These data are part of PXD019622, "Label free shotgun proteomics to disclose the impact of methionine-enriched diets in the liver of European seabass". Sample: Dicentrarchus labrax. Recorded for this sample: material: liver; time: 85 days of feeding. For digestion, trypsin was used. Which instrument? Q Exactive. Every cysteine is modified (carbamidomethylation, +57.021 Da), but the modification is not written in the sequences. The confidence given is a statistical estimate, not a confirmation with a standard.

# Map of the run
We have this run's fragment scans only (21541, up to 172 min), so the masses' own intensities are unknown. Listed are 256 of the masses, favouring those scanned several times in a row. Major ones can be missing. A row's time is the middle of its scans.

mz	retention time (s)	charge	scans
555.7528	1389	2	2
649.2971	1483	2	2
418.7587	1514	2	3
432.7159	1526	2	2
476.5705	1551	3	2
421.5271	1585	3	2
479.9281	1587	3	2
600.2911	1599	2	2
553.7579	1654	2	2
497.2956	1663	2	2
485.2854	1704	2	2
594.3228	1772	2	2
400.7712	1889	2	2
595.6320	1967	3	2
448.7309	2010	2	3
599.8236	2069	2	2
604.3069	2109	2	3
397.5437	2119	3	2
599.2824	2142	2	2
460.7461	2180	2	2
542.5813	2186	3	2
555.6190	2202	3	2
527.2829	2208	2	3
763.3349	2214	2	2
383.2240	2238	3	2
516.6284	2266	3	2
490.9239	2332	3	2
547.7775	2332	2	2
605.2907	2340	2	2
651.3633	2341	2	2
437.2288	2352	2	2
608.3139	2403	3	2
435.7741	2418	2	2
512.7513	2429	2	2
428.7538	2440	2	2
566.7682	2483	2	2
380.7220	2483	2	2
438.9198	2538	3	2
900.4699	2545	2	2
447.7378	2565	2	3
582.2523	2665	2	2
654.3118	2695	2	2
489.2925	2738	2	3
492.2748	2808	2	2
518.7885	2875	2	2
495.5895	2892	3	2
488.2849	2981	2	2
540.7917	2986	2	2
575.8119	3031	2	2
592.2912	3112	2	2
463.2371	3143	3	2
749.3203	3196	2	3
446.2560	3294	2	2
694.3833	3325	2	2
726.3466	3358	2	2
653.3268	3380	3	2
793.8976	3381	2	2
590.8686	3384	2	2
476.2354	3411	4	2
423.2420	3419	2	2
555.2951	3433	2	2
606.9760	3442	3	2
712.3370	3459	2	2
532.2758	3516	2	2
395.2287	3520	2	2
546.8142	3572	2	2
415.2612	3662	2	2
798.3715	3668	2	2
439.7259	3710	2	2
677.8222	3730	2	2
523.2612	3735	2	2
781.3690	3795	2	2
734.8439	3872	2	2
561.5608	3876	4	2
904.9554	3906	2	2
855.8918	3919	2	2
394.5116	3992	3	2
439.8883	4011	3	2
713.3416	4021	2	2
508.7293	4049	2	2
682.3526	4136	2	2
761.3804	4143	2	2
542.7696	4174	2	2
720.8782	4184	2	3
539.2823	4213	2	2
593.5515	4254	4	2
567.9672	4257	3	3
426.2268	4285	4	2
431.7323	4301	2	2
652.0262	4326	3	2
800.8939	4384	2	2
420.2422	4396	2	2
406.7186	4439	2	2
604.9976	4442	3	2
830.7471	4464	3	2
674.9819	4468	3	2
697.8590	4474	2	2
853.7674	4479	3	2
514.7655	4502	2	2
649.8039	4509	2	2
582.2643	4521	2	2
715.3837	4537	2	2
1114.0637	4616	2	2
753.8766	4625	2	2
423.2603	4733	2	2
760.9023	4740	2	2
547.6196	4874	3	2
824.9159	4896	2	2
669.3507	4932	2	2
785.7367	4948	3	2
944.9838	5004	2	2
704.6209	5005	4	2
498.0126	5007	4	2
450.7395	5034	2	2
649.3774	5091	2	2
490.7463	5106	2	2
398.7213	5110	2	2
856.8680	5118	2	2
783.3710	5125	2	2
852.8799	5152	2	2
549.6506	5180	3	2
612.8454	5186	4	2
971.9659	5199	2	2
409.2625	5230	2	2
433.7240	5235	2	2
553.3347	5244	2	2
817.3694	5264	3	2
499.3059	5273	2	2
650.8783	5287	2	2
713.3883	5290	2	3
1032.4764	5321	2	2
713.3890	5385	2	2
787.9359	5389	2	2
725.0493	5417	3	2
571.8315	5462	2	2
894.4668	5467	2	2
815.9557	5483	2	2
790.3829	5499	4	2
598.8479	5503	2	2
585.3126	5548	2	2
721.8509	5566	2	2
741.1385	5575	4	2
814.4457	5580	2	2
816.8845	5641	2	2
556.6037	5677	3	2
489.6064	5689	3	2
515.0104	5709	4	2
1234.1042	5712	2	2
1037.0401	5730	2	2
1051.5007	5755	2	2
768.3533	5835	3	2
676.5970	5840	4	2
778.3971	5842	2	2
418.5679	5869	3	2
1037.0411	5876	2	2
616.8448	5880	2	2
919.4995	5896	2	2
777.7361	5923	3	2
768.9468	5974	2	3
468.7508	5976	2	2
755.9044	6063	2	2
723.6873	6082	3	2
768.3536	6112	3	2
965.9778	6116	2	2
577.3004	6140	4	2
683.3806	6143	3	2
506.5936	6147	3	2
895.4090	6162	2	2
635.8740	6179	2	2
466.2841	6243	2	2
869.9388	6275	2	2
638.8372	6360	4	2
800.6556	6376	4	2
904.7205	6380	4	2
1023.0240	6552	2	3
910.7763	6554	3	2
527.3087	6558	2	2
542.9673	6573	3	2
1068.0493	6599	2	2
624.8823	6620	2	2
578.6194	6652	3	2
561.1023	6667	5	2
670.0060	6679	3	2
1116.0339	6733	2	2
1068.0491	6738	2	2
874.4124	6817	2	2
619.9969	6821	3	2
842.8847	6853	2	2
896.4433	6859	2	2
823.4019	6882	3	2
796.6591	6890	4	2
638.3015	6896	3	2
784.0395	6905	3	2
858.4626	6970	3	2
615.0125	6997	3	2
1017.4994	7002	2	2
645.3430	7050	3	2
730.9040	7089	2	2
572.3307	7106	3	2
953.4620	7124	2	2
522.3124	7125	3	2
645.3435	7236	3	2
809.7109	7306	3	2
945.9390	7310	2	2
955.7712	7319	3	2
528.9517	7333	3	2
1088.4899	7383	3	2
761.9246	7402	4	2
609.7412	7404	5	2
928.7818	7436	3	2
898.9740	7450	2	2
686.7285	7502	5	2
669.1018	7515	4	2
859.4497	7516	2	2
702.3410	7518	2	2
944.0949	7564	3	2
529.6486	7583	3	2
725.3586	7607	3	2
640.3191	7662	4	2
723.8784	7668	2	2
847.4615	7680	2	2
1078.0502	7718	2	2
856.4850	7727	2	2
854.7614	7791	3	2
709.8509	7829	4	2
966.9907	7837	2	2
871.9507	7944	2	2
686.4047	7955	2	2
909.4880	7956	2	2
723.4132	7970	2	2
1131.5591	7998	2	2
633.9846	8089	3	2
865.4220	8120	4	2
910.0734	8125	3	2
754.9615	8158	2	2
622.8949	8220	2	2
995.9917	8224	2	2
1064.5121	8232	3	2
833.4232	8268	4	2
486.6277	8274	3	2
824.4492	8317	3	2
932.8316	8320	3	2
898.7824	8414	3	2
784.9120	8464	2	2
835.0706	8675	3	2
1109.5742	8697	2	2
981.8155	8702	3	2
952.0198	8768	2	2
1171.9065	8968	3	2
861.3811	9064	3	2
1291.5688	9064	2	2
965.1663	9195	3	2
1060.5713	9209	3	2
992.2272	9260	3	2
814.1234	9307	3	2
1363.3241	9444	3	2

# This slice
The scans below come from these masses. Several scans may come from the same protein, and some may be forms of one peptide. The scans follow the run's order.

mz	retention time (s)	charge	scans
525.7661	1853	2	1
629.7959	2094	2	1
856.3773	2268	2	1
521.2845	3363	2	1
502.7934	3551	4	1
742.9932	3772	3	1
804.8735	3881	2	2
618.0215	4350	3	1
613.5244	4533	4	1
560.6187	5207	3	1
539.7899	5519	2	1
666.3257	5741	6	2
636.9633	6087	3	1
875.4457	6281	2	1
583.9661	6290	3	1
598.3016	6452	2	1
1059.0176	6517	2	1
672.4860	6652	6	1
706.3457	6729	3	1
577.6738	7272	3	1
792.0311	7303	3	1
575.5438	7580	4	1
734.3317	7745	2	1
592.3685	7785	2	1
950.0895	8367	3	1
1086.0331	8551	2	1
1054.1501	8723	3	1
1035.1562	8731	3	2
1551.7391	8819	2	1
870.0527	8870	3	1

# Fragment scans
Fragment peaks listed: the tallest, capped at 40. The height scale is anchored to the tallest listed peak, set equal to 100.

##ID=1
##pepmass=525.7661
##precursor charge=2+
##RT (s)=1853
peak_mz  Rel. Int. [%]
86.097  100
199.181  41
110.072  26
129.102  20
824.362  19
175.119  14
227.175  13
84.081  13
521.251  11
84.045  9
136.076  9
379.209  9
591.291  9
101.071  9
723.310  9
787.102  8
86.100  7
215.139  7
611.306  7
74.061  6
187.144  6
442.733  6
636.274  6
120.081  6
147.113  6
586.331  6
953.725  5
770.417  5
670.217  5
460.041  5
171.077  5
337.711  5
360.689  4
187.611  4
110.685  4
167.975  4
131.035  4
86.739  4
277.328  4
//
Assigned peaks:
m/z 175.12: y1+ +R
m/z 521.25: y4+ +SQM
m/z 636.27: y5+ +D
m/z 723.31: y6+ +S
m/z 824.36: y7+ +T
m/z 227.18: b2+ +LL
m/z 199.18: a2+
m/z 187.14: internal-LT-CO
m/z 215.14: internal-LT
m/z 74.06: imm. T
m/z 84.05: imm. Q-NH3
m/z 86.10: imm. L/I
m/z 101.07: imm. Q
Peptide: LLTSDSQMR (confidence 99%)

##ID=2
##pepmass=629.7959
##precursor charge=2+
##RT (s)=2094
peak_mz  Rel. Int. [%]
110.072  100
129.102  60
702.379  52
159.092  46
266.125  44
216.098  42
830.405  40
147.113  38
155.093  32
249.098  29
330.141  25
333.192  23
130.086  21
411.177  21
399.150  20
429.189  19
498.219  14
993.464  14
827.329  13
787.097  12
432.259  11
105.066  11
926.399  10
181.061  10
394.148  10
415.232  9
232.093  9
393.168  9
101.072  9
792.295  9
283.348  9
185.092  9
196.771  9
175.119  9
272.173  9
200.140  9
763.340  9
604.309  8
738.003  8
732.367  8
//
Assigned peaks:
m/z 147.11: y1+ +K
m/z 333.19: y2+ +W
m/z 432.26: y3+ +V
m/z 604.31: y5+ +GD
m/z 830.41: y7+ +PE
m/z 993.46: y8+ +Y
m/z 266.13: b2+ +HQ
m/z 429.19: b3+ +Y
m/z 827.33: b7+
m/z 926.40: b8+ +V
m/z 129.10: y1-H2O+
m/z 130.09: y1-NH3+
m/z 415.23: y3-NH3+
m/z 249.10: b2-NH3+
m/z 411.18: b3-H2O+
m/z 399.15: internal-PEGD
m/z 498.22: internal-PEGDV
m/z 101.07: imm. Q
m/z 110.07: imm. H
m/z 159.09: imm. W
Peptide: HQYPEGDVWK (confidence 99%)

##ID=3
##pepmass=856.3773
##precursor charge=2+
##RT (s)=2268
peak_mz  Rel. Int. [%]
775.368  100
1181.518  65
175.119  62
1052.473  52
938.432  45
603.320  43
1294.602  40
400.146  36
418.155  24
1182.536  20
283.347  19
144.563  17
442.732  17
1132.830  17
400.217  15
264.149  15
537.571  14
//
Assigned peaks:
m/z 175.12: y1+ +R
m/z 603.32: y5+
m/z 775.37: y7+ +GD
m/z 938.43: y8+ +Y
m/z 1052.47: y9+ +N
m/z 1181.52: y10+ +E
m/z 1294.60: y11+ +I
m/z 418.16: b5+
m/z 400.15: b5-H2O+
Peptide: TGSGDIENYGDSNQVR (confidence 90%)

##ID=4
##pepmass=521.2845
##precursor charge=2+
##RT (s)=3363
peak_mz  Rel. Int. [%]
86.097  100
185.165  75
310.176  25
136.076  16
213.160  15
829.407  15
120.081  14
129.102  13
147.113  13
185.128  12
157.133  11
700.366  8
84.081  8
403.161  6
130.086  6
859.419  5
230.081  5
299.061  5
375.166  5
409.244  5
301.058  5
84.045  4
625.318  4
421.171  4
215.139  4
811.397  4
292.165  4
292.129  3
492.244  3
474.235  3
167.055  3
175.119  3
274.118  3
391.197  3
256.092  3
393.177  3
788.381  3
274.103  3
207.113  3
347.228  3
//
Assigned peaks:
m/z 147.11: y1+ +K
m/z 310.18: y2+ +Y
m/z 409.24: y3+ +V
m/z 700.37: y6+ +GSF
m/z 829.41: y7+ +E
m/z 213.16: b2+ +VI
m/z 129.10: y1-H2O+
m/z 130.09: y1-NH3+
m/z 292.17: y2-H2O+
m/z 811.40: y7-H2O+
m/z 185.17: a2+
m/z 256.09: internal-EGS-H2O
m/z 274.10: internal-EGS
m/z 274.12: internal-GSF-H2O
m/z 292.13: internal-GSF
m/z 391.20: internal-GSFV
m/z 421.17: internal-EGSF
m/z 84.05: imm. E-H2O
m/z 84.08: imm. K-NH3
m/z 86.10: imm. L/I
m/z 120.08: imm. F
m/z 136.08: imm. Y
Peptide: VIEGSFVYK (confidence 99%)

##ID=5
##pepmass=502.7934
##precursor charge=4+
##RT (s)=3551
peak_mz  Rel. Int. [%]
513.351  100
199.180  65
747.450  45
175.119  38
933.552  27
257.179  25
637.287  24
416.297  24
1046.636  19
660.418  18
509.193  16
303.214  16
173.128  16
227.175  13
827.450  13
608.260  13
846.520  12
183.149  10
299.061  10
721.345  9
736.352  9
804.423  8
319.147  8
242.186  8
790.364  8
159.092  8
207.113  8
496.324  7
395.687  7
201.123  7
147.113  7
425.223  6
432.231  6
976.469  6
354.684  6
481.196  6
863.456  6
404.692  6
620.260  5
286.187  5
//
Assigned peaks:
m/z 175.12: y1+ +R
m/z 303.21: y2+ +K
m/z 416.30: y3+ +I
m/z 513.35: y4+ +P
m/z 257.18: y4++
m/z 660.42: y5+ +F
m/z 747.45: y6+ +S
m/z 846.52: y7+ +V
m/z 933.55: y8+ +S
m/z 1046.64: y9+ +L
m/z 827.45: y14++
m/z 227.18: b2+ +II
m/z 863.46: b7+
m/z 432.23: b7++
m/z 286.19: y2-NH3+
m/z 496.32: y4-NH3+
m/z 199.18: a2+
m/z 173.13: internal-LS-CO
m/z 201.12: internal-LS
m/z 242.19: internal-IK
m/z 509.19: internal-PCNH
m/z 608.26: internal-PCNHV
m/z 721.35: internal-PCNHVL
Peptide: IIKPCNHVLSVSFPIKR (confidence 99%)

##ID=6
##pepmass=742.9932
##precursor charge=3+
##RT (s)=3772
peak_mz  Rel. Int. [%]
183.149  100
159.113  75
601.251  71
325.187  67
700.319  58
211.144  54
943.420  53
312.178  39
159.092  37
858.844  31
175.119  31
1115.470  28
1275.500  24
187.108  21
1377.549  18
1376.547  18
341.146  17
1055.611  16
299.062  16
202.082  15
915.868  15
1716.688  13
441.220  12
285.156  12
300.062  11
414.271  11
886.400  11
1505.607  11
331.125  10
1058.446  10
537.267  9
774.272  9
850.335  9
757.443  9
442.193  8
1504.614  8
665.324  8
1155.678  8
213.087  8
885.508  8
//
Assigned peaks:
m/z 175.12: y1+ +R
m/z 312.18: y2+ +H
m/z 441.22: y3+ +E
m/z 601.25: y4+ +C
m/z 700.32: y5+ +V
m/z 886.40: y6+ +W
m/z 943.42: y7+ +G
m/z 1058.45: y8+ +D
m/z 1115.47: y9+ +G
m/z 1275.50: y10+ +C
m/z 1376.55: y11+ +T
m/z 1504.61: y12+ +Q
m/z 1716.69: y14+ +PD
m/z 858.84: y14++
m/z 915.87: y15++ +N
m/z 187.11: b2+ +SV
m/z 850.34: y14-NH3++
m/z 159.11: a2+
m/z 183.15: internal-PI-CO
m/z 211.14: internal-PI
m/z 213.09: internal-PD
m/z 325.19: internal-PIN
m/z 341.15: internal-PDQ
m/z 442.19: internal-PDQT
m/z 537.27: internal-PINPD
m/z 665.32: internal-PINPDQ
m/z 159.09: imm. W
m/z 1377.55: y11+ 13C
m/z 1505.61: y12+ 13C
Peptide: SVPINPDQTCGDGWVCEHR (confidence 99%)
Probable second peptide in the scan: NSEVAVQSPILAEK, charge 2, m/z 742.90; its peaks: b2+ 202.08, b3+ 331.13, y7+ 757.44, y8+ 885.51, y10+ 1055.61

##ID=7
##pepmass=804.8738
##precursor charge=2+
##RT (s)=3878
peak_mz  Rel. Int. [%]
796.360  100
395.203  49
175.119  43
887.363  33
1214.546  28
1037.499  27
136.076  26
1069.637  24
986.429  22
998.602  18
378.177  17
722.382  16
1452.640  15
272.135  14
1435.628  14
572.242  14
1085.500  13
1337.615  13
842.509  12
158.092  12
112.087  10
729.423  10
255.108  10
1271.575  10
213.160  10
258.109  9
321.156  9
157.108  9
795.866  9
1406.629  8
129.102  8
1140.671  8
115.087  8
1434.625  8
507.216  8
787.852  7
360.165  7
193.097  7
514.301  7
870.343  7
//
Assigned peaks:
m/z 175.12: y1+ +R
m/z 395.20: y3+ +GY
m/z 722.38: y6+ +VVE
m/z 1037.50: y8+ +WE
m/z 1337.62: y11+ +NGE
m/z 1452.64: y12+ +D
m/z 272.14: b2+ +RD
m/z 572.24: b5+ +NGE
m/z 887.36: b7+ +WE
m/z 986.43: b8+ +V
m/z 1085.50: b9+ +V
m/z 1214.55: b10+ +E
m/z 1271.58: b11+ +G
m/z 1434.63: b12+ +Y
m/z 157.11: y1-H2O+
m/z 158.09: y1-NH3+
m/z 321.16: y2-NH3+
m/z 378.18: y3-NH3+
m/z 507.22: y4-NH3+
m/z 255.11: b2-NH3+
m/z 870.34: b7-NH3+
m/z 1406.63: a12+
m/z 795.87: parent-H2O++
m/z 796.36: parent-NH3++
m/z 112.09: imm. R-NH3
m/z 136.08: imm. Y
Peptide: RDNGEWEVVEGYR (confidence 99%)

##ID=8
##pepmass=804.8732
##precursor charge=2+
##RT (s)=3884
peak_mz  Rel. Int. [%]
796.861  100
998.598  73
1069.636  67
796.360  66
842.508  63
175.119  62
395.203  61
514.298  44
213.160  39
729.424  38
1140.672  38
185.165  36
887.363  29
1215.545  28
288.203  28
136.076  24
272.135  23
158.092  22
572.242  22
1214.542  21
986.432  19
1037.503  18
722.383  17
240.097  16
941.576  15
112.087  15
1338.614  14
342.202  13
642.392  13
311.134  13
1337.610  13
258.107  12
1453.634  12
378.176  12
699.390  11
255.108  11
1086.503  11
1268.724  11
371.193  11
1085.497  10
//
Same precursor as scan 7 and at about the same time. The peaks in common include that scan's b8+, b9+, b10+, y1+, y3+, y6+, y8+ and y11+.
Assigned peaks:
m/z 175.12: y1+ +R
m/z 395.20: y3+ +GY
m/z 722.38: y6+ +VVE
m/z 1037.50: y8+ +WE
m/z 1337.61: y11+ +NGE
m/z 272.14: b2+ +RD
m/z 572.24: b5+ +NGE
m/z 887.36: b7+ +WE
m/z 986.43: b8+ +V
m/z 1085.50: b9+ +V
m/z 1214.54: b10+ +E
m/z 158.09: y1-NH3+
m/z 378.18: y3-NH3+
m/z 255.11: b2-NH3+
m/z 796.36: parent-NH3++
m/z 112.09: imm. R-NH3
m/z 136.08: imm. Y
m/z 796.86: parent-NH3++ 13C
m/z 1086.50: b9+ 13C
m/z 1215.55: b10+ 13C
m/z 1338.61: y11+ 13C
Peptide: RDNGEWEVVEGYR (confidence 99%)

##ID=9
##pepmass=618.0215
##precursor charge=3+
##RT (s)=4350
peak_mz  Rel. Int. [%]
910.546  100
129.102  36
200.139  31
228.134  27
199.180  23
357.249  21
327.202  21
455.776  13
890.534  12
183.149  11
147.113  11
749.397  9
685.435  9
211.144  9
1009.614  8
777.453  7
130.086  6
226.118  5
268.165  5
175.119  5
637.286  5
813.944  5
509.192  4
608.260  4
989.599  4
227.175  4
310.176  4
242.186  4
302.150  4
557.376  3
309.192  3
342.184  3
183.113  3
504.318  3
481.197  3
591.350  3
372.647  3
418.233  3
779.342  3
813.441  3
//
Compared with scan 5, this peptide measures about 156.10 Da lighter. Shared peaks include scan 5's b2+. Shifted by that mass: scan 5's y2+ to 147.11 (y1+ here), y4+ to 357.25 (y3+ here), y5+ to 504.32 (y4+ here), y6+ to 591.35 (y5+ here), y8+ to 777.45 (y7+ here).
Assigned peaks:
m/z 147.11: y1+ +K
m/z 357.25: y3+ +PI
m/z 504.32: y4+ +F
m/z 591.35: y5+ +S
m/z 777.45: y7+ +SV
m/z 890.53: y8+ +L
m/z 989.60: y9+ +V
m/z 749.40: y13++
m/z 813.44: y14++ +K
m/z 227.18: b2+ +II
m/z 129.10: y1-H2O+
m/z 130.09: y1-NH3+
m/z 242.19: y2-H2O+
m/z 199.18: a2+
m/z 509.19: internal-PCNH
m/z 608.26: internal-PCNHV
m/z 813.94: y14++ 13C
Peptide: IIKPCNHVLSVSFPIK (confidence 99%)

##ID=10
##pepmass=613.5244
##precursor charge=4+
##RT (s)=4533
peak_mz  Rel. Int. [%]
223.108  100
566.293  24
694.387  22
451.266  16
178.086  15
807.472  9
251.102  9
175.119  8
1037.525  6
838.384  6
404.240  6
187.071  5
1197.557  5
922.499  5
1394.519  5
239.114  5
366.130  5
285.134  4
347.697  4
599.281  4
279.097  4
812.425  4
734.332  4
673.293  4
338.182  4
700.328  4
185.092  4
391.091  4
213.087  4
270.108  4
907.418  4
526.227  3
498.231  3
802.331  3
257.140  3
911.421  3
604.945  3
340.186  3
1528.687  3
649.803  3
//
Assigned peaks:
m/z 175.12: y1+ +R
m/z 338.18: y2+ +Y
m/z 451.27: y3+ +I
m/z 566.29: y4+ +D
m/z 694.39: y5+ +K
m/z 347.70: y5++
m/z 807.47: y6+ +I
m/z 404.24: y6++
m/z 922.50: y7+ +D
m/z 1037.53: y8+ +D
m/z 1197.56: y9+ +C
m/z 599.28: y9++
m/z 649.80: y10++ +T
m/z 700.33: y11++ +T
m/z 1528.69: y12+ +E
m/z 838.38: y13++ +F
m/z 604.95: y14+++ +H
m/z 734.33: y18+++
m/z 251.10: b2+ +SY
m/z 366.13: b3+ +D
m/z 223.11: a2+
m/z 187.07: internal-DA
m/z 239.11: internal-TH
m/z 257.14: internal-HF-CO
m/z 279.10: internal-YD
m/z 285.13: internal-HF
m/z 391.09: internal-CDD
Peptide: SYDATTHFETTCDDIKDIYR (confidence 99%)

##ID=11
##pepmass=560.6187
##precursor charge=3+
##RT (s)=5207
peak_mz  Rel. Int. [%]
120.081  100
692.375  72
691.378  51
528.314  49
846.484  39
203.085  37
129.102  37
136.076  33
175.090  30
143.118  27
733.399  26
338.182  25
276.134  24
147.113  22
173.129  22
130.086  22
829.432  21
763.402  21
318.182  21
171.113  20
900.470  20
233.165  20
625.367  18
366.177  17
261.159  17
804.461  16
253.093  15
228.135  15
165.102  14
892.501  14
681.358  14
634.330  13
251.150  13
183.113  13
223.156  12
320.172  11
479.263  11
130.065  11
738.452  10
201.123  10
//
Assigned peaks:
m/z 692.38: y6+
m/z 829.43: y7+ +H
m/z 900.47: y8+ +A
m/z 203.09: b2+ +MA
m/z 338.18: y6-NH3++
m/z 175.09: a2+
m/z 136.08: imm. Y
Peptide: MAVAYMLAHPYGVTR (confidence 90%)

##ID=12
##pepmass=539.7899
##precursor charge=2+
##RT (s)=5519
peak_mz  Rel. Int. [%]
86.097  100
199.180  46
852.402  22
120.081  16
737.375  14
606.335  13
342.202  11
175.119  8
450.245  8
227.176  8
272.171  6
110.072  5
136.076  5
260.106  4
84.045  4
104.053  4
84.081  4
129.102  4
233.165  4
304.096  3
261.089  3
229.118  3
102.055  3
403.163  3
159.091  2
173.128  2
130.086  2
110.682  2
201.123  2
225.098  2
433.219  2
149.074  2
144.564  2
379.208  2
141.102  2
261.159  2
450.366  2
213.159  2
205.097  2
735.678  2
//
Assigned peaks:
m/z 175.12: y1+ +R
m/z 379.21: y3+ +GF
m/z 450.25: y4+ +A
m/z 606.34: y6+ +GV
m/z 737.38: y7+ +M
m/z 852.40: y8+ +D
m/z 227.18: b2+ +LI
m/z 342.20: b3+ +D
m/z 433.22: y4-NH3+
m/z 199.18: a2+
m/z 201.12: internal-ID-CO
m/z 205.10: internal-GF
m/z 229.12: internal-ID
m/z 304.10: internal-DMG
m/z 403.16: internal-DMGV
m/z 86.10: imm. L/I
m/z 104.05: imm. M
m/z 120.08: imm. F
Peptide: LIDMGVAGFR (confidence 99%)

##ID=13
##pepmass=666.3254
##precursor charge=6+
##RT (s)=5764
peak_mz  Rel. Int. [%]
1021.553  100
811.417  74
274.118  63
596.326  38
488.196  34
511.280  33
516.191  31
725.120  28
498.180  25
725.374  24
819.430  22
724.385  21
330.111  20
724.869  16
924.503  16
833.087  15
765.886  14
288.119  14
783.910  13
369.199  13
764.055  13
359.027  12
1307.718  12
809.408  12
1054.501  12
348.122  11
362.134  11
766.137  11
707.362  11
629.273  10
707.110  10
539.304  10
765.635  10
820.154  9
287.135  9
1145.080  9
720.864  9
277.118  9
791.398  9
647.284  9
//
Assigned peaks:
m/z 369.20: y3+ +HGR
m/z 539.30: y5+ +GI
m/z 596.33: y6+ +G
m/z 724.39: y7+ +Q
m/z 811.42: y8+ +S
m/z 924.50: y9+ +I
m/z 1021.55: y10+ +P
m/z 511.28: y10++
m/z 1307.72: y13+ +TGK
m/z 783.91: y15++ +CV
m/z 819.43: y16++ +A
m/z 1145.08: y22++
m/z 809.41: y23+++ +H
m/z 833.09: y24+++ +A
m/z 348.12: b3+ +EMS
m/z 647.28: b5+ +WI
m/z 707.36: y7-NH3+
m/z 330.11: b3-H2O+
m/z 516.19: b4-H2O+
m/z 629.27: b5-H2O+
m/z 274.12: internal-SW
m/z 287.14: internal-ANT
m/z 288.12: internal-ADT
Peptide: EMSWIADTYANTIAHTDINAHACVTGKPISQGGIHGR (confidence 90%)

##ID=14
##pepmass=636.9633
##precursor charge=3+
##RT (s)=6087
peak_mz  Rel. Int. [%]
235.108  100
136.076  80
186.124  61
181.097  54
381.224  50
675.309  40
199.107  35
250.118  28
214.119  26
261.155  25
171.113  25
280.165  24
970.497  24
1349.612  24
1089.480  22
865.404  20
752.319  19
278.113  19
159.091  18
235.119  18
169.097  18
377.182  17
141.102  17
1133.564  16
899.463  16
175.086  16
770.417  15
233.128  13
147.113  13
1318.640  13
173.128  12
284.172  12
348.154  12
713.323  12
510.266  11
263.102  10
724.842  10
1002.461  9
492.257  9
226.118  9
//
Assigned peaks:
m/z 147.11: y1+ +K
m/z 261.16: y2+ +N
m/z 752.32: y6+
m/z 865.40: y7+ +L
m/z 1002.46: y8+ +H
m/z 1349.61: y11+ +PYS
m/z 675.31: y11++
m/z 724.84: y12++ +V
m/z 263.10: b2+ +DF
m/z 235.11: a2+
m/z 348.15: internal-PYS
m/z 713.32: internal-PYSHLD
m/z 136.08: imm. Y
Peptide: DFPTVPYSHLDFNDNK (confidence 99%)
Probable second peptide in the scan: NVNYVNAYAEFIEPHK, charge 3, m/z 636.65; its peaks: b2+ 214.12, y2+ 284.17, y3+ 381.22, y4+ 510.27, y6+ 770.42, y7+ 899.46, y8+ 970.50, y9+ 1133.56, y11+ 1318.64

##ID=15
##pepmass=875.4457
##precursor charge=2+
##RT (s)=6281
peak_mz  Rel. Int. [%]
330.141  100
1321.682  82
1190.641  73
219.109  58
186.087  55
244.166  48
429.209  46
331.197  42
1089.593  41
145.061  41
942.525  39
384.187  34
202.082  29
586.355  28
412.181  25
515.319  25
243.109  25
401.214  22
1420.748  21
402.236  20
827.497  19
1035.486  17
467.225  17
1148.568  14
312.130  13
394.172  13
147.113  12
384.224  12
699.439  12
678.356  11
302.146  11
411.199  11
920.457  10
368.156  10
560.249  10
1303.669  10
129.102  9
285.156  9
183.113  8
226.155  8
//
Assigned peaks:
m/z 147.11: y1+ +K
m/z 244.17: y2+ +P
m/z 331.20: y3+ +S
m/z 402.24: y4+ +A
m/z 515.32: y5+ +L
m/z 586.36: y6+ +A
m/z 699.44: y7+ +L
m/z 827.50: y8+ +Q
m/z 942.53: y9+ +D
m/z 1089.59: y10+ +F
m/z 1190.64: y11+ +T
m/z 1321.68: y12+ +M
m/z 1420.75: y13+ +V
m/z 145.06: b2+ +SG
m/z 202.08: b3+ +G
m/z 330.14: b4+ +Q
m/z 429.21: b5+ +V
m/z 560.25: b6+ +M
m/z 129.10: y1-H2O+
m/z 226.16: y2-H2O+
m/z 384.22: y4-H2O+
m/z 1303.67: y12-H2O+
m/z 312.13: b4-H2O+
m/z 411.20: b5-H2O+
m/z 412.18: b5-NH3+
m/z 302.15: a4+
m/z 401.21: a5+
m/z 186.09: internal-GQ
m/z 243.11: internal-GGQ
m/z 285.16: internal-GQV
Peptide: SGGQVMTFDQLALASPK (confidence 99%)

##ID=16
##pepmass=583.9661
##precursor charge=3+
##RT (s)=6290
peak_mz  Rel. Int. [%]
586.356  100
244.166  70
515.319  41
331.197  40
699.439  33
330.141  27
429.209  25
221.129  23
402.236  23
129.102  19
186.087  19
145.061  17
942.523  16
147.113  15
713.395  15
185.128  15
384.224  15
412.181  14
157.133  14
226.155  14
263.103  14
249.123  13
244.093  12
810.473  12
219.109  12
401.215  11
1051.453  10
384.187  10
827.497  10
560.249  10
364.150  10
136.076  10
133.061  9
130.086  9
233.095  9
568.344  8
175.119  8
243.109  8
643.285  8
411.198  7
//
Same neutral mass as scan 15, at another charge and at about the same time. Shared peaks include that scan's y2+, y3+, y4+, y5+, y6+, y7+, y8+ and y9+.
Assigned peaks:
m/z 147.11: y1+ +K
m/z 244.17: y2+ +P
m/z 331.20: y3+ +S
m/z 402.24: y4+ +A
m/z 515.32: y5+ +L
m/z 586.36: y6+ +A
m/z 699.44: y7+ +L
m/z 827.50: y8+ +Q
m/z 942.52: y9+ +D
m/z 145.06: b2+ +SG
m/z 330.14: b4+ +GQ
m/z 429.21: b5+ +V
m/z 560.25: b6+ +M
m/z 1051.45: b10+
m/z 129.10: y1-H2O+
m/z 130.09: y1-NH3+
m/z 226.16: y2-H2O+
m/z 384.22: y4-H2O+
m/z 568.34: y6-H2O+
m/z 810.47: y8-NH3+
m/z 411.20: b5-H2O+
m/z 412.18: b5-NH3+
m/z 643.29: b7-H2O+
m/z 401.22: a5+
m/z 157.13: internal-LA-CO
m/z 185.13: internal-LA
m/z 186.09: internal-GQ
m/z 221.13: internal-TF-CO
m/z 233.10: internal-MT
m/z 243.11: internal-GGQ
m/z 244.09: internal-DQ
m/z 249.12: internal-TF
m/z 263.10: internal-FD
m/z 364.15: internal-TFD
Peptide: SGGQVMTFDQLALASPK (confidence 99%)

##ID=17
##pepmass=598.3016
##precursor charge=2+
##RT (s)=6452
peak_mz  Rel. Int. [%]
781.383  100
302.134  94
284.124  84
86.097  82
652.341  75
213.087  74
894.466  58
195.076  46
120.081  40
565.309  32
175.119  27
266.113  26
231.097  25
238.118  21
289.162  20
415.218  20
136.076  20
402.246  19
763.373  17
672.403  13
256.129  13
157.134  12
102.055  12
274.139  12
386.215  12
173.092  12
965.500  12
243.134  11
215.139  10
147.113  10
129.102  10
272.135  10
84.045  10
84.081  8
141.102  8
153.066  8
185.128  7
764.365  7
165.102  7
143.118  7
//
Assigned peaks:
m/z 175.12: y1+ +R
m/z 289.16: y2+ +N
m/z 402.25: y3+ +I
m/z 565.31: y4+ +Y
m/z 652.34: y5+ +S
m/z 781.38: y6+ +E
m/z 894.47: y7+ +L
m/z 965.50: y8+ +A
m/z 231.10: b2+ +[Acetyl]-ST
m/z 302.13: b3+ +A
m/z 415.22: b4+ +L
m/z 272.14: y2-NH3+
m/z 763.37: y6-H2O+
m/z 213.09: b2-H2O+
m/z 284.12: b3-H2O+
m/z 102.06: a1+
m/z 274.14: a3+
m/z 157.13: internal-AL-CO
m/z 173.09: internal-TA
m/z 185.13: internal-AL
m/z 215.14: internal-LE-CO
m/z 243.13: internal-LE
m/z 84.05: imm. E-H2O
m/z 86.10: imm. L/I
m/z 136.08: imm. Y
Peptide: [Acetyl]-STALESYINR (confidence 99%)

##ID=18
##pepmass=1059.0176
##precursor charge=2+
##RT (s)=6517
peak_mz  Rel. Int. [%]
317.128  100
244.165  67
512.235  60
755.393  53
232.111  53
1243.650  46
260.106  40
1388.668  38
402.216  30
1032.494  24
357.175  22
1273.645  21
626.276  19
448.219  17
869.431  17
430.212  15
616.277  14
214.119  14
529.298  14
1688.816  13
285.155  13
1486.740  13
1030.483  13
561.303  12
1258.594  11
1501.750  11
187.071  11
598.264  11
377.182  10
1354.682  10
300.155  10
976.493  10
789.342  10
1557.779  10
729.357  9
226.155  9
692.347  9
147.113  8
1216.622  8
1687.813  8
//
Assigned peaks:
m/z 147.11: y1+ +K
m/z 244.17: y2+ +P
m/z 529.30: y5+ +GID
m/z 755.39: y7+ +PE
m/z 869.43: y8+ +N
m/z 1032.49: y9+ +Y
m/z 1216.62: y11+ +AI
m/z 1273.65: y12+ +G
m/z 1388.67: y13+ +D
m/z 1501.75: y14+ +I
m/z 1687.81: y16+ +GE
m/z 260.11: b2+ +CV
m/z 317.13: b3+ +G
m/z 430.21: b4+ +I
m/z 616.28: b6+ +GE
m/z 729.36: b7+ +I
m/z 226.16: y2-H2O+
m/z 598.26: b6-H2O+
m/z 232.11: a2+
m/z 402.22: a4+
m/z 187.07: internal-GE
m/z 300.16: internal-IGE
m/z 357.18: internal-GIGE
m/z 512.24: internal-PEGID
m/z 1688.82: y16+ 13C
Peptide: CVGIGEIDGAIYNPEGIDPK (confidence 99%)

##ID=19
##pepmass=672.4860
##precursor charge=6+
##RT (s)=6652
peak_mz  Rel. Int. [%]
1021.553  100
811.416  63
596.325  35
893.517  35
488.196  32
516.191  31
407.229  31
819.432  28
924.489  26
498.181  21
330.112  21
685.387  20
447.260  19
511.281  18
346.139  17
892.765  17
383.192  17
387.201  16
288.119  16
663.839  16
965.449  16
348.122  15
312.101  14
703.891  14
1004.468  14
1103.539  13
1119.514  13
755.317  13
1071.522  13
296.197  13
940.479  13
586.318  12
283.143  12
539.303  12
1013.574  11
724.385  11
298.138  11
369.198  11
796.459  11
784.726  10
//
Assigned peaks:
m/z 369.20: y3+ +HGR
m/z 539.30: y5+ +GI
m/z 596.33: y6+ +G
m/z 724.39: y7+ +Q
m/z 811.42: y8+ +S
m/z 1021.55: y10+ +PI
m/z 511.28: y10++
m/z 703.89: y14++
m/z 819.43: y16++ +AC
m/z 892.77: y25+++
m/z 348.12: b3+ +EMS
m/z 330.11: b3-H2O+
m/z 516.19: b4-H2O+
m/z 288.12: internal-ADT
m/z 387.20: internal-SWI
Peptide: EMSWIADTFATTMGHYDINAHACVTGKPISQGGIHGR (confidence 90%)

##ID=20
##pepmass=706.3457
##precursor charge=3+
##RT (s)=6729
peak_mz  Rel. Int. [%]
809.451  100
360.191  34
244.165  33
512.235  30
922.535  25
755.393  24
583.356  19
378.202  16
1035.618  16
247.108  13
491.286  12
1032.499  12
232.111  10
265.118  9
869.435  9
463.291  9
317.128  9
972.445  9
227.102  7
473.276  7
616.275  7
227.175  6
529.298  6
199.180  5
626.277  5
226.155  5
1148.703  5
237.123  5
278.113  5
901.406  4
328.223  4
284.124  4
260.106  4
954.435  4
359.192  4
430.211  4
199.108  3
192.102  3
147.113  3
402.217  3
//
The same neutral mass as scan 18, in a different charge state, but 4 min later. Shared peaks include scan 18's b4+, b6+, y1+, y2+, y5+, y7+, y8+ and y9+.
Assigned peaks:
m/z 147.11: y1+ +K
m/z 244.17: y2+ +P
m/z 359.19: y3+ +D
m/z 529.30: y5+ +GI
m/z 755.39: y7+ +PE
m/z 378.20: y7++
m/z 869.44: y8+ +N
m/z 1032.50: y9+ +Y
m/z 260.11: b2+ +CV
m/z 317.13: b3+ +G
m/z 430.21: b4+ +I
m/z 616.28: b6+ +GE
m/z 901.41: b9+ +IDG
m/z 972.45: b10+ +A
m/z 226.16: y2-H2O+
m/z 954.44: b10-H2O+
m/z 232.11: a2+
m/z 402.22: a4+
m/z 284.12: internal-PEG
m/z 512.24: internal-PEGID
Peptide: CVGIGEIDGAIYNPEGIDPK (confidence 99%)

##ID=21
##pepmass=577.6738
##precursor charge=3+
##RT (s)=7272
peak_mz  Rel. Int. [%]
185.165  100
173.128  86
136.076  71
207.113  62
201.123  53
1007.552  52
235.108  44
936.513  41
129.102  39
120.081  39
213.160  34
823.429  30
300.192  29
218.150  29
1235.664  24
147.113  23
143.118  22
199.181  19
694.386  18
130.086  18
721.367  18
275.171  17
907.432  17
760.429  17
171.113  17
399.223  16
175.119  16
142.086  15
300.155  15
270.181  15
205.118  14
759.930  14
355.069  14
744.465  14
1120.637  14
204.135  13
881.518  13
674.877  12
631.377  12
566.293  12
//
Assigned peaks:
m/z 175.12: y1+ +R
m/z 566.29: y4+ +EYV
m/z 694.39: y5+ +K
m/z 823.43: y6+ +E
m/z 936.51: y7+ +L
m/z 1007.55: y8+ +A
m/z 1120.64: y9+ +L
m/z 1235.66: y10+ +D
m/z 674.88: y11++ +L
m/z 759.93: y13++ +GL
m/z 213.16: b2+ +LV
m/z 270.18: b3+ +G
m/z 185.17: a2+
m/z 143.12: internal-GL-CO
m/z 171.11: internal-GL
m/z 300.16: internal-DLA
m/z 399.22: internal-GLLD
m/z 136.08: imm. Y
m/z 760.43: y13++ 13C
Peptide: LVGLLDLALEKEYVR (confidence 99%)
Probable second peptide in the scan: AYLLADMAHISGLVAGK, charge 3, m/z 577.32; its peaks: y1+ 147.11, y2+ 204.14, b2+ 235.11, y3+ 275.17, y7+ 631.38, y8+ 744.47, y9+ 881.52

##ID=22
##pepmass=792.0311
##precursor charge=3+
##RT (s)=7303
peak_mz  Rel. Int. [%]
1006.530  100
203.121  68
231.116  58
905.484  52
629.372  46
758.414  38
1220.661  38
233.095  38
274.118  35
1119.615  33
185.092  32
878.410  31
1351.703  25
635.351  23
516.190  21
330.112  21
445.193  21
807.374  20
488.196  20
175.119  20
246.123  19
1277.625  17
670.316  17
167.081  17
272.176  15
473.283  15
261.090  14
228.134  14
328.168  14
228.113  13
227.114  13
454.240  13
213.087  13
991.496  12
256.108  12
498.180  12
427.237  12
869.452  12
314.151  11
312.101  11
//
Assigned peaks:
m/z 227.11: y2+ +AH
m/z 454.24: y4+ +IN
m/z 670.32: y6+ +TD
m/z 807.37: y7+ +H
m/z 878.41: y8+ +A
m/z 991.50: y9+ +I
m/z 1277.63: y12+ +ANT
m/z 261.09: b2+ +EM
m/z 330.11: b3-H2O+
m/z 516.19: b4-H2O+
m/z 233.10: a2+
Peptide: EMSWIADTYANTIAHTDINAH (confidence 90%)

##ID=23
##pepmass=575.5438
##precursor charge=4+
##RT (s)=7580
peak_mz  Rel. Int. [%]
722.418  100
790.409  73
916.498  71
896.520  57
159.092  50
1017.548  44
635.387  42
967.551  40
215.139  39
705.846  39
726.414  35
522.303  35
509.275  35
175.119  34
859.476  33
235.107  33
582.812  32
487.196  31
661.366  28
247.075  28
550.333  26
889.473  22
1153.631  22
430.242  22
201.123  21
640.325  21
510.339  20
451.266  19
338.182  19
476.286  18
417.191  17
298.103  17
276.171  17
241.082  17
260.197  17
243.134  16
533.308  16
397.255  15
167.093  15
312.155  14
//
Assigned peaks:
m/z 175.12: y1+ +R
m/z 338.18: y2+ +Y
m/z 451.27: y3+ +L
m/z 522.30: y4+ +A
m/z 635.39: y5+ +L
m/z 722.42: y6+ +S
m/z 859.48: y7+ +H
m/z 430.24: y7++
m/z 916.50: y8+ +G
m/z 1017.55: y9+ +T
m/z 509.28: y9++
m/z 582.81: y10++ +F
m/z 640.33: y11++ +D
m/z 705.85: y12++ +M
m/z 276.17: b2+ +KF
m/z 476.29: b4+ +SL
m/z 533.31: b5+ +G
m/z 661.37: b6+ +Q
m/z 790.41: b7+ +E
m/z 889.47: b8+ +V
m/z 201.12: internal-SL
m/z 235.11: internal-FS
m/z 247.08: internal-MD
Peptide: KFSLGQEVMDFTGHSLALYR (confidence 99%)
Probable second peptide in the scan: LEDTLWAGLTDLHIK, charge 3, m/z 575.65; its peaks: b2+ 243.13, y2+ 260.20, y3+ 397.26, y4+ 510.34, y6+ 726.41, y8+ 896.52, y9+ 967.55, y10+ 1153.63

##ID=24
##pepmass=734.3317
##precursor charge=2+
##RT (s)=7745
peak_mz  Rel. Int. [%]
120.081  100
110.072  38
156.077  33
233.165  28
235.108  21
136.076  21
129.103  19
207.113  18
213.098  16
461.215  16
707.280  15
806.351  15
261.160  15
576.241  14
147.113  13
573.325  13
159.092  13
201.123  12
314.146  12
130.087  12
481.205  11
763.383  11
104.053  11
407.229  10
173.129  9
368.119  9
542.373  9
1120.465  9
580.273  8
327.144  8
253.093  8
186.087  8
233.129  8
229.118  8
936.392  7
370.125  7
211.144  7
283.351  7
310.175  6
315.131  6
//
Assigned peaks:
m/z 156.08: y1+ +H
m/z 213.10: y2+ +G
m/z 314.15: y3+ +T
m/z 461.22: y4+ +F
m/z 576.24: y5+ +D
m/z 707.28: y6+ +M
m/z 806.35: y7+ +V
m/z 1120.47: y10+ +GQE
m/z 235.11: b2+ +FS
m/z 207.11: a2+
m/z 173.13: internal-SL-CO
m/z 186.09: internal-GQ
m/z 201.12: internal-SL
m/z 229.12: internal-EV
m/z 315.13: internal-GQE
m/z 104.05: imm. M
m/z 110.07: imm. H
m/z 120.08: imm. F
Peptide: FSLGQEVMDFTGH (confidence 99%)

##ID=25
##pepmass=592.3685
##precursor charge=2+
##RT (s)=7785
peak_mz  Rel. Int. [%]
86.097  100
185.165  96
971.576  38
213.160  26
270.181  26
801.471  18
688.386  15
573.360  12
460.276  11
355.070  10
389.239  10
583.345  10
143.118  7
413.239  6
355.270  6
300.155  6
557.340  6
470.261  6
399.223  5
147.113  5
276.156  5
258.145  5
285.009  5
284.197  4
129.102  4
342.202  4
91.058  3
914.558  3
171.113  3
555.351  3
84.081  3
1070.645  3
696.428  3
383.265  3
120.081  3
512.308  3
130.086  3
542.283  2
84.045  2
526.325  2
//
Against scan 21, the neutral mass is about 547.28 Da lighter. Recurring here: scan 21's b2+ and b3+. Shifted by that mass: that scan's y5+ to 147.11 (y1+ here), y6+ to 276.16 (y2+ here), y7+ to 389.24 (y3+ here), y8+ to 460.28 (y4+ here), y9+ to 573.36 (y5+ here).
Assigned peaks:
m/z 147.11: y1+ +K
m/z 276.16: y2+ +E
m/z 389.24: y3+ +L
m/z 460.28: y4+ +A
m/z 573.36: y5+ +L
m/z 688.39: y6+ +D
m/z 801.47: y7+ +L
m/z 914.56: y8+ +L
m/z 971.58: y9+ +G
m/z 1070.65: y10+ +V
m/z 213.16: b2+ +LV
m/z 270.18: b3+ +G
m/z 383.27: b4+ +L
m/z 129.10: y1-H2O+
m/z 130.09: y1-NH3+
m/z 258.15: y2-H2O+
m/z 555.35: y5-H2O+
m/z 185.17: a2+
m/z 355.27: a4+
m/z 143.12: internal-GL-CO
m/z 171.11: internal-GL
m/z 284.20: internal-GLL
m/z 300.16: internal-DLA
m/z 342.20: internal-LLD
m/z 399.22: internal-GLLD
m/z 413.24: internal-LDLA
m/z 84.05: imm. E-H2O
m/z 84.08: imm. K-NH3
m/z 86.10: imm. L/I
Peptide: LVGLLDLALEK (confidence 99%)

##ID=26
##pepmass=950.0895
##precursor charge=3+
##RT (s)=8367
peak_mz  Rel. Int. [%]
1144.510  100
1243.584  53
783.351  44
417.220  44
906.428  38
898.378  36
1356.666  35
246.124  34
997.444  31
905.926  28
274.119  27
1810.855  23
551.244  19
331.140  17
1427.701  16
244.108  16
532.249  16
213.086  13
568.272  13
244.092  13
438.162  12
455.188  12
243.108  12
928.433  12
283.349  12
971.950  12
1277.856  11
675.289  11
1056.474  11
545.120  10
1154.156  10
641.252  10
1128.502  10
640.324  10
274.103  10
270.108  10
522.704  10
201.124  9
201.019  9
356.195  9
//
Assigned peaks:
m/z 417.22: y3+ +NQR
m/z 532.25: y4+ +D
m/z 783.35: y6+ +NH
m/z 898.38: y7+ +D
m/z 997.44: y8+ +V
m/z 1144.51: y9+ +F
m/z 1243.58: y10+ +V
m/z 1356.67: y11+ +L
m/z 1427.70: y12+ +A
m/z 1810.86: y16+
m/z 905.93: y16++
m/z 274.12: b2+ +SW
m/z 331.14: b3+ +G
m/z 246.12: a2+
m/z 213.09: internal-PD
m/z 243.11: internal-NQ
m/z 244.09: internal-GEG
m/z 244.11: internal-WG
m/z 270.11: internal-PDG
m/z 356.20: internal-GNAL
m/z 455.19: internal-PDGNA
m/z 568.27: internal-PDGNAL
m/z 906.43: y16++ 13C
Peptide: SWGEGWGFMPDGNALVFVDNHDNQR (confidence 99%)

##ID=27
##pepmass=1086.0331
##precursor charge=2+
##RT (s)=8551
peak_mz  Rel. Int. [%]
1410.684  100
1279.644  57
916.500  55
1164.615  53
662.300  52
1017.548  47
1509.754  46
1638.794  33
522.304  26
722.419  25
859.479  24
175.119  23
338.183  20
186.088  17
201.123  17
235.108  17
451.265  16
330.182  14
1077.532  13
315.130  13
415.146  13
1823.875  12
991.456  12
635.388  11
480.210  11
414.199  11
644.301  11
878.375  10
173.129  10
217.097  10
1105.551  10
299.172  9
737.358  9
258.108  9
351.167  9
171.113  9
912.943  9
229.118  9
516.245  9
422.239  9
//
Relative to scan 23, this peptide measures about 128.09 Da lighter. The peaks in common include that scan's y2+, y3+, y4+, y5+, y6+, y7+, y8+ and y9+.
Assigned peaks:
m/z 175.12: y1+ +R
m/z 338.18: y2+ +Y
m/z 451.27: y3+ +L
m/z 522.30: y4+ +A
m/z 635.39: y5+ +L
m/z 722.42: y6+ +S
m/z 859.48: y7+ +H
m/z 916.50: y8+ +G
m/z 1017.55: y9+ +T
m/z 1164.62: y10+ +F
m/z 1279.64: y11+ +D
m/z 1410.68: y12+ +M
m/z 1509.75: y13+ +V
m/z 1638.79: y14+ +E
m/z 1823.88: y16+ +GQ
m/z 235.11: b2+ +FS
m/z 217.10: b2-H2O+
m/z 330.18: b3-H2O+
m/z 516.25: b5-NH3+
m/z 644.30: b6-H2O+
m/z 171.11: internal-LG
m/z 173.13: internal-SL-CO
m/z 186.09: internal-GQ
m/z 201.12: internal-SL
m/z 229.12: internal-EV
m/z 258.11: internal-QE
m/z 299.17: internal-LGQ
m/z 315.13: internal-GQE
m/z 414.20: internal-GQEV
Peptide: FSLGQEVMDFTGHSLALYR (confidence 99%)

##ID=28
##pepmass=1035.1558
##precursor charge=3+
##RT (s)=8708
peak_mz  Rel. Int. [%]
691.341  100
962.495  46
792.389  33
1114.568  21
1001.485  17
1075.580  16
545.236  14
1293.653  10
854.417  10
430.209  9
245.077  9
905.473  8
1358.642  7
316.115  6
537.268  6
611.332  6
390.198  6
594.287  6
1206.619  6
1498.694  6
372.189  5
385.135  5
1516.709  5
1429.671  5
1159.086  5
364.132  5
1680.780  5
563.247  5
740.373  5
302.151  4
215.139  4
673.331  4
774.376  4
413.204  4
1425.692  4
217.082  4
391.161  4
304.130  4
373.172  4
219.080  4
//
Assigned peaks:
m/z 390.20: y3+ +QDK
m/z 537.27: y4+ +F
m/z 594.29: y5+ +G
m/z 691.34: y6+ +P
m/z 792.39: y7+ +T
m/z 905.47: y8+ +L
m/z 962.50: y9+ +G
m/z 1075.58: y10+ +L
m/z 1206.62: y11+ +M
m/z 1293.65: y12+ +S
m/z 611.33: b6+
m/z 740.37: b7+ +E
m/z 854.42: b8+ +N
m/z 1001.49: b9+ +F
m/z 1114.57: b10+ +I
m/z 1358.64: b12+ +N[Deamidated]E
m/z 1429.67: b13+ +A
m/z 1516.71: b14+ +S
m/z 372.19: y3-H2O+
m/z 373.17: y3-NH3+
m/z 673.33: y6-H2O+
m/z 774.38: y7-H2O+
m/z 1498.69: b14-H2O+
m/z 215.14: internal-LT
m/z 217.08: internal-N[Deamidated]E-CO
m/z 219.08: internal-MS
m/z 245.08: internal-N[Deamidated]E
m/z 302.15: internal-PGF
m/z 316.12: internal-N[Deamidated]EA
m/z 391.16: internal-ENF
m/z 430.21: internal-PGFQ
m/z 545.24: internal-PGFQD
Peptide: GVFHGIENFIN[Deamidated]EASYMSMLGLTPGFQDK (confidence 95%)

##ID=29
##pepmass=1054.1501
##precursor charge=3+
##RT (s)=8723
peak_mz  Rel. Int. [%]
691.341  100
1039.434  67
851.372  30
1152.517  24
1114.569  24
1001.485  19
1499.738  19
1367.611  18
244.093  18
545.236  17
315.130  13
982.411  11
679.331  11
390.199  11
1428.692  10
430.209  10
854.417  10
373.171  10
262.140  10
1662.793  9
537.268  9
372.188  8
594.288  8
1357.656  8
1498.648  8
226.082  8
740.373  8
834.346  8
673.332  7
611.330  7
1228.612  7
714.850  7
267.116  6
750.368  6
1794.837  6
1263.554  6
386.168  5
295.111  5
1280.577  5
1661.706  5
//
Assigned peaks:
m/z 262.14: y2+ +DK
m/z 390.20: y3+ +Q
m/z 537.27: y4+ +F
m/z 594.29: y5+ +G
m/z 691.34: y6+ +P
m/z 851.37: y7+ +C
m/z 982.41: y8+ +M
m/z 1039.43: y9+ +G
m/z 1152.52: y10+ +L
m/z 1280.58: y11+ +Q
m/z 1367.61: y12+ +S
m/z 1498.65: y13+ +M
m/z 1661.71: y14+ +Y
m/z 611.33: b6+
m/z 740.37: b7+ +E
m/z 854.42: b8+ +N
m/z 1001.49: b9+ +F
m/z 1114.57: b10+ +I
m/z 1228.61: b11+ +N
m/z 1357.66: b12+ +E
m/z 679.33: b12++
m/z 1428.69: b13+ +A
m/z 714.85: b13++
m/z 1499.74: b14+ +A
m/z 750.37: b14++
m/z 1662.79: b15+ +Y
m/z 372.19: y3-H2O+
m/z 373.17: y3-NH3+
m/z 673.33: y6-H2O+
m/z 834.35: y7-NH3+
m/z 1263.55: y11-NH3+
m/z 226.08: internal-EN-H2O
m/z 244.09: internal-EN
m/z 267.12: internal-YM-CO
m/z 295.11: internal-YM
m/z 315.13: internal-NEA
m/z 386.17: internal-NEAA
m/z 430.21: internal-QLGM
m/z 545.24: internal-PGFQD
Peptide: GVFHGIENFINEAAYMSQLGMCPGFQDK (confidence 99%)

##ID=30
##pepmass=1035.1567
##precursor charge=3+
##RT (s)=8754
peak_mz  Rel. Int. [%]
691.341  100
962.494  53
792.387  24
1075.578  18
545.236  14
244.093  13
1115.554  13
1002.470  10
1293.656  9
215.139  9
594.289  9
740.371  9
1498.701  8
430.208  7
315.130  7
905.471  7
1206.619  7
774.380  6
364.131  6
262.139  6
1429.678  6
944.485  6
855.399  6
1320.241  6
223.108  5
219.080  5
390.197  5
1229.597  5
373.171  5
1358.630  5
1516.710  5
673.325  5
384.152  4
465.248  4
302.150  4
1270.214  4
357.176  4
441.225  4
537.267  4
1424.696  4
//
Same precursor as scan 28. A modification may sit on another residue here, which would move the fragments between the two sites. Shared peaks include that scan's y5+, y6+, y7+, y8+, y9+, y10+, y11+ and y12+.
Assigned peaks:
m/z 262.14: y2+ +DK
m/z 390.20: y3+ +Q
m/z 537.27: y4+ +F
m/z 594.29: y5+ +G
m/z 691.34: y6+ +P
m/z 792.39: y7+ +T
m/z 905.47: y8+ +L
m/z 962.49: y9+ +G
m/z 1075.58: y10+ +L
m/z 1206.62: y11+ +M
m/z 1293.66: y12+ +S
m/z 1424.70: y13+ +M
m/z 441.23: b4+
m/z 740.37: b7+ +GIE
m/z 855.40: b8+ +N[Deamidated]
m/z 1002.47: b9+ +F
m/z 1115.55: b10+ +I
m/z 1229.60: b11+ +N
m/z 1358.63: b12+ +E
m/z 1429.68: b13+ +A
m/z 1516.71: b14+ +S
m/z 373.17: y3-NH3+
m/z 673.33: y6-H2O+
m/z 774.38: y7-H2O+
m/z 944.49: y9-H2O+
m/z 1498.70: b14-H2O+
m/z 215.14: internal-LT
m/z 219.08: internal-MS
m/z 244.09: internal-NE
m/z 302.15: internal-PGF
m/z 315.13: internal-NEA
m/z 357.18: internal-INE
m/z 430.21: internal-PGFQ
m/z 545.24: internal-PGFQD
Peptide: GVFHGIEN[Deamidated]FINEASYMSMLGLTPGFQDK (confidence 99%)

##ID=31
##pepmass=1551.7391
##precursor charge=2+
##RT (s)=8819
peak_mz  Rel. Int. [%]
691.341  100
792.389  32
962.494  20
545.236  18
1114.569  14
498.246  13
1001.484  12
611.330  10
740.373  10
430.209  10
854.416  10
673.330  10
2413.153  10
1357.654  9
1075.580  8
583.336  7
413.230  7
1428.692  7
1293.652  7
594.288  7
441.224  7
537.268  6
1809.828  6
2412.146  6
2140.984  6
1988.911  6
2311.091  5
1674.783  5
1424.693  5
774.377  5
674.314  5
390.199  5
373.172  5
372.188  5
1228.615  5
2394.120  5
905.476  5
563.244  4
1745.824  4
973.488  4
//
Relative to scan 28, the neutral mass is about 0.98 Da lighter. The peaks in common include scan 28's y4+, y5+, y6+, y7+, y8+, y9+, y10+ and y12+. Shifted by that mass: that scan's b12+ to 1357.65, b13+ to 1428.69.
Assigned peaks:
m/z 390.20: y3+ +QDK
m/z 537.27: y4+ +F
m/z 594.29: y5+ +G
m/z 691.34: y6+ +P
m/z 792.39: y7+ +T
m/z 905.48: y8+ +L
m/z 962.49: y9+ +G
m/z 1075.58: y10+ +L
m/z 1293.65: y12+ +SM
m/z 1424.69: y13+ +M
m/z 1674.78: y15+ +SY
m/z 1745.82: y16+ +A
m/z 1988.91: y18+ +NE
m/z 441.22: b4+
m/z 498.25: b5+ +G
m/z 611.33: b6+ +I
m/z 740.37: b7+ +E
m/z 854.42: b8+ +N
m/z 1001.48: b9+ +F
m/z 1114.57: b10+ +I
m/z 1228.62: b11+ +N
m/z 1357.65: b12+ +E
m/z 1428.69: b13+ +A
m/z 1809.83: b16+ +SYM
m/z 2140.98: b19+ +SML
m/z 2311.09: b21+ +GL
m/z 2412.15: b22+ +T
m/z 372.19: y3-H2O+
m/z 373.17: y3-NH3+
m/z 673.33: y6-H2O+
m/z 674.31: y6-NH3+
m/z 774.38: y7-H2O+
m/z 2394.12: b22-H2O+
m/z 413.23: a4+
m/z 583.34: a6+
m/z 973.49: a9+
m/z 430.21: internal-PGFQ
m/z 545.24: internal-PGFQD
m/z 2413.15: b22+ 13C
Peptide: GVFHGIENFINEASYMSMLGLTPGFQDK (confidence 99%)

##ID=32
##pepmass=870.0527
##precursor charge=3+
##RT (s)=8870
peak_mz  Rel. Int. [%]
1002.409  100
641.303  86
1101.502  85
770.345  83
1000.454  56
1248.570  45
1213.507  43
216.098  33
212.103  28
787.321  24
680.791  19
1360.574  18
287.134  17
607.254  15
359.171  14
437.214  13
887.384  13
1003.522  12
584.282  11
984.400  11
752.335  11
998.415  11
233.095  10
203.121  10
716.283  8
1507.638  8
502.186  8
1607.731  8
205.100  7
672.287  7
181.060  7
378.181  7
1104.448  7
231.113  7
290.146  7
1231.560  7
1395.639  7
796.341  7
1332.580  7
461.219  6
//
Assigned peaks:
m/z 290.15: y2+ +DR
m/z 437.21: y3+ +F
m/z 584.28: y4+ +F
m/z 641.30: y5+ +G
m/z 770.35: y6+ +E
m/z 1000.45: y8+ +MV
m/z 1101.50: y9+ +T
m/z 1248.57: y10+ +F
m/z 1395.64: y11+ +F
m/z 216.10: b2+ +SQ
m/z 287.13: b3+ +A
m/z 887.38: b8+
m/z 1002.41: b9+ +D
m/z 1213.51: b11+ +PN
m/z 607.25: b11++
m/z 1360.57: b12+ +F
m/z 680.79: b12++
m/z 1507.64: b13+ +F
m/z 752.34: y6-H2O+
m/z 984.40: b9-H2O+
m/z 796.34: b14-NH3++
m/z 1332.58: a12+
m/z 205.10: internal-TM-CO
m/z 212.10: internal-PN
m/z 233.10: internal-TM
m/z 359.17: internal-PNF
m/z 502.19: internal-DRDD
Peptide: SQAVDRDDDPNFFTMVEGFFDR (confidence 99%)

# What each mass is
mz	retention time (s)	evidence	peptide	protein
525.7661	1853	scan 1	LLTSDSQMR	ENOSF1
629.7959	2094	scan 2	HQYPEGDVWK	ENOSF1
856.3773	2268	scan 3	TGSGDIENYGDSNQVR	amy2a
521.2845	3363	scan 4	VIEGSFVYK	Rab GDP dissociation inhibitor (A0A8C4NUK5)
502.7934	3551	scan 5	IIKPCNHVLSVSFPIKR	glud1b
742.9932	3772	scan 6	SVPINPDQTCGDGWVCEHR	amy2a
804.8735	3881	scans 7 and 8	RDNGEWEVVEGYR	glud1b
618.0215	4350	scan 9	IIKPCNHVLSVSFPIK	glud1b
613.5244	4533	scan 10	SYDATTHFETTCDDIKDIYR	Rab GDP dissociation inhibitor (A0A8C4NUK5)
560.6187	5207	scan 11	MAVAYMLAHPYGVTR	amy2a
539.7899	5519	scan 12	LIDMGVAGFR	amy2a
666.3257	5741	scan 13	EMSWIADTYANTIAHTDINAHACVTGKPISQGGIHGR	glud1b
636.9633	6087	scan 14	DFPTVPYSHLDFNDNK	amy2a
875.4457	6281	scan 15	SGGQVMTFDQLALASPK	rpl18
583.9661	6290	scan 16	SGGQVMTFDQLALASPK	rpl18
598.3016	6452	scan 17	[Acetyl]-STALESYINR	LSM8
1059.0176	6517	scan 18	CVGIGEIDGAIYNPEGIDPK	glud1b
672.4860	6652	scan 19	EMSWIADTFATTMGHYDINAHACVTGKPISQGGIHGR	a variant or close relative of glud1b
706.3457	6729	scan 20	CVGIGEIDGAIYNPEGIDPK	glud1b
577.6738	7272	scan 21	LVGLLDLALEKEYVR	amy2a
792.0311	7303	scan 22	EMSWIADTYANTIAHTDINAH	glud1b
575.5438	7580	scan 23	KFSLGQEVMDFTGHSLALYR	Rab GDP dissociation inhibitor (A0A8C4NUK5)
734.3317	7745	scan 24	FSLGQEVMDFTGH	Rab GDP dissociation inhibitor (A0A8C4NUK5)
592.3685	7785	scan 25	LVGLLDLALEK	amy2a
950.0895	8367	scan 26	SWGEGWGFMPDGNALVFVDNHDNQR	amy2a
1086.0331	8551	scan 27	FSLGQEVMDFTGHSLALYR	Rab GDP dissociation inhibitor (A0A8C4NUK5)
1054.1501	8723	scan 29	GVFHGIENFINEAAYMSQLGMCPGFQDK	a variant or close relative of glud1b
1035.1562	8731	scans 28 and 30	GVFHGIEN[Deamidated]FINEASYMSMLGLTPGFQDK	glud1b
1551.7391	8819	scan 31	GVFHGIENFINEASYMSMLGLTPGFQDK	glud1b
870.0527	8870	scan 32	SQAVDRDDDPNFFTMVEGFFDR	a variant or close relative of glud1b

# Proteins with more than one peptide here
- Scans 1 and 2: 2 peptides of Mitochondrial enolase superfamily member 1 (ENOSF1, E6ZJ39). These scans cover residues 91-99 and 423-432 of its 437 residues.
- Scans 3, 6, 11, 12, 14, 21, 25 and 26: 8 peptides of Alpha-amylase (amy2a, A0A8P4GQM6). These scans cover residues 146-161, 164-179, 183-197, 207-216, 300-324, 344-358 and 391-409 of its 518 residues.
- Scans 4, 10, 23, 24 and 27: 5 peptides of Rab GDP dissociation inhibitor (A0A8C4NUK5). These scans cover residues 102-110, 172-191 and 401-420 of its 446 residues.
- Scans 5, 7, 8, 9, 13, 18, 19, 20, 22, 28, 29, 30, 31 and 32: 10 peptides of glutamate dehydrogenase [NAD(P)(+)] (glud1b, A0A8C4IDJ8) or of its close relatives.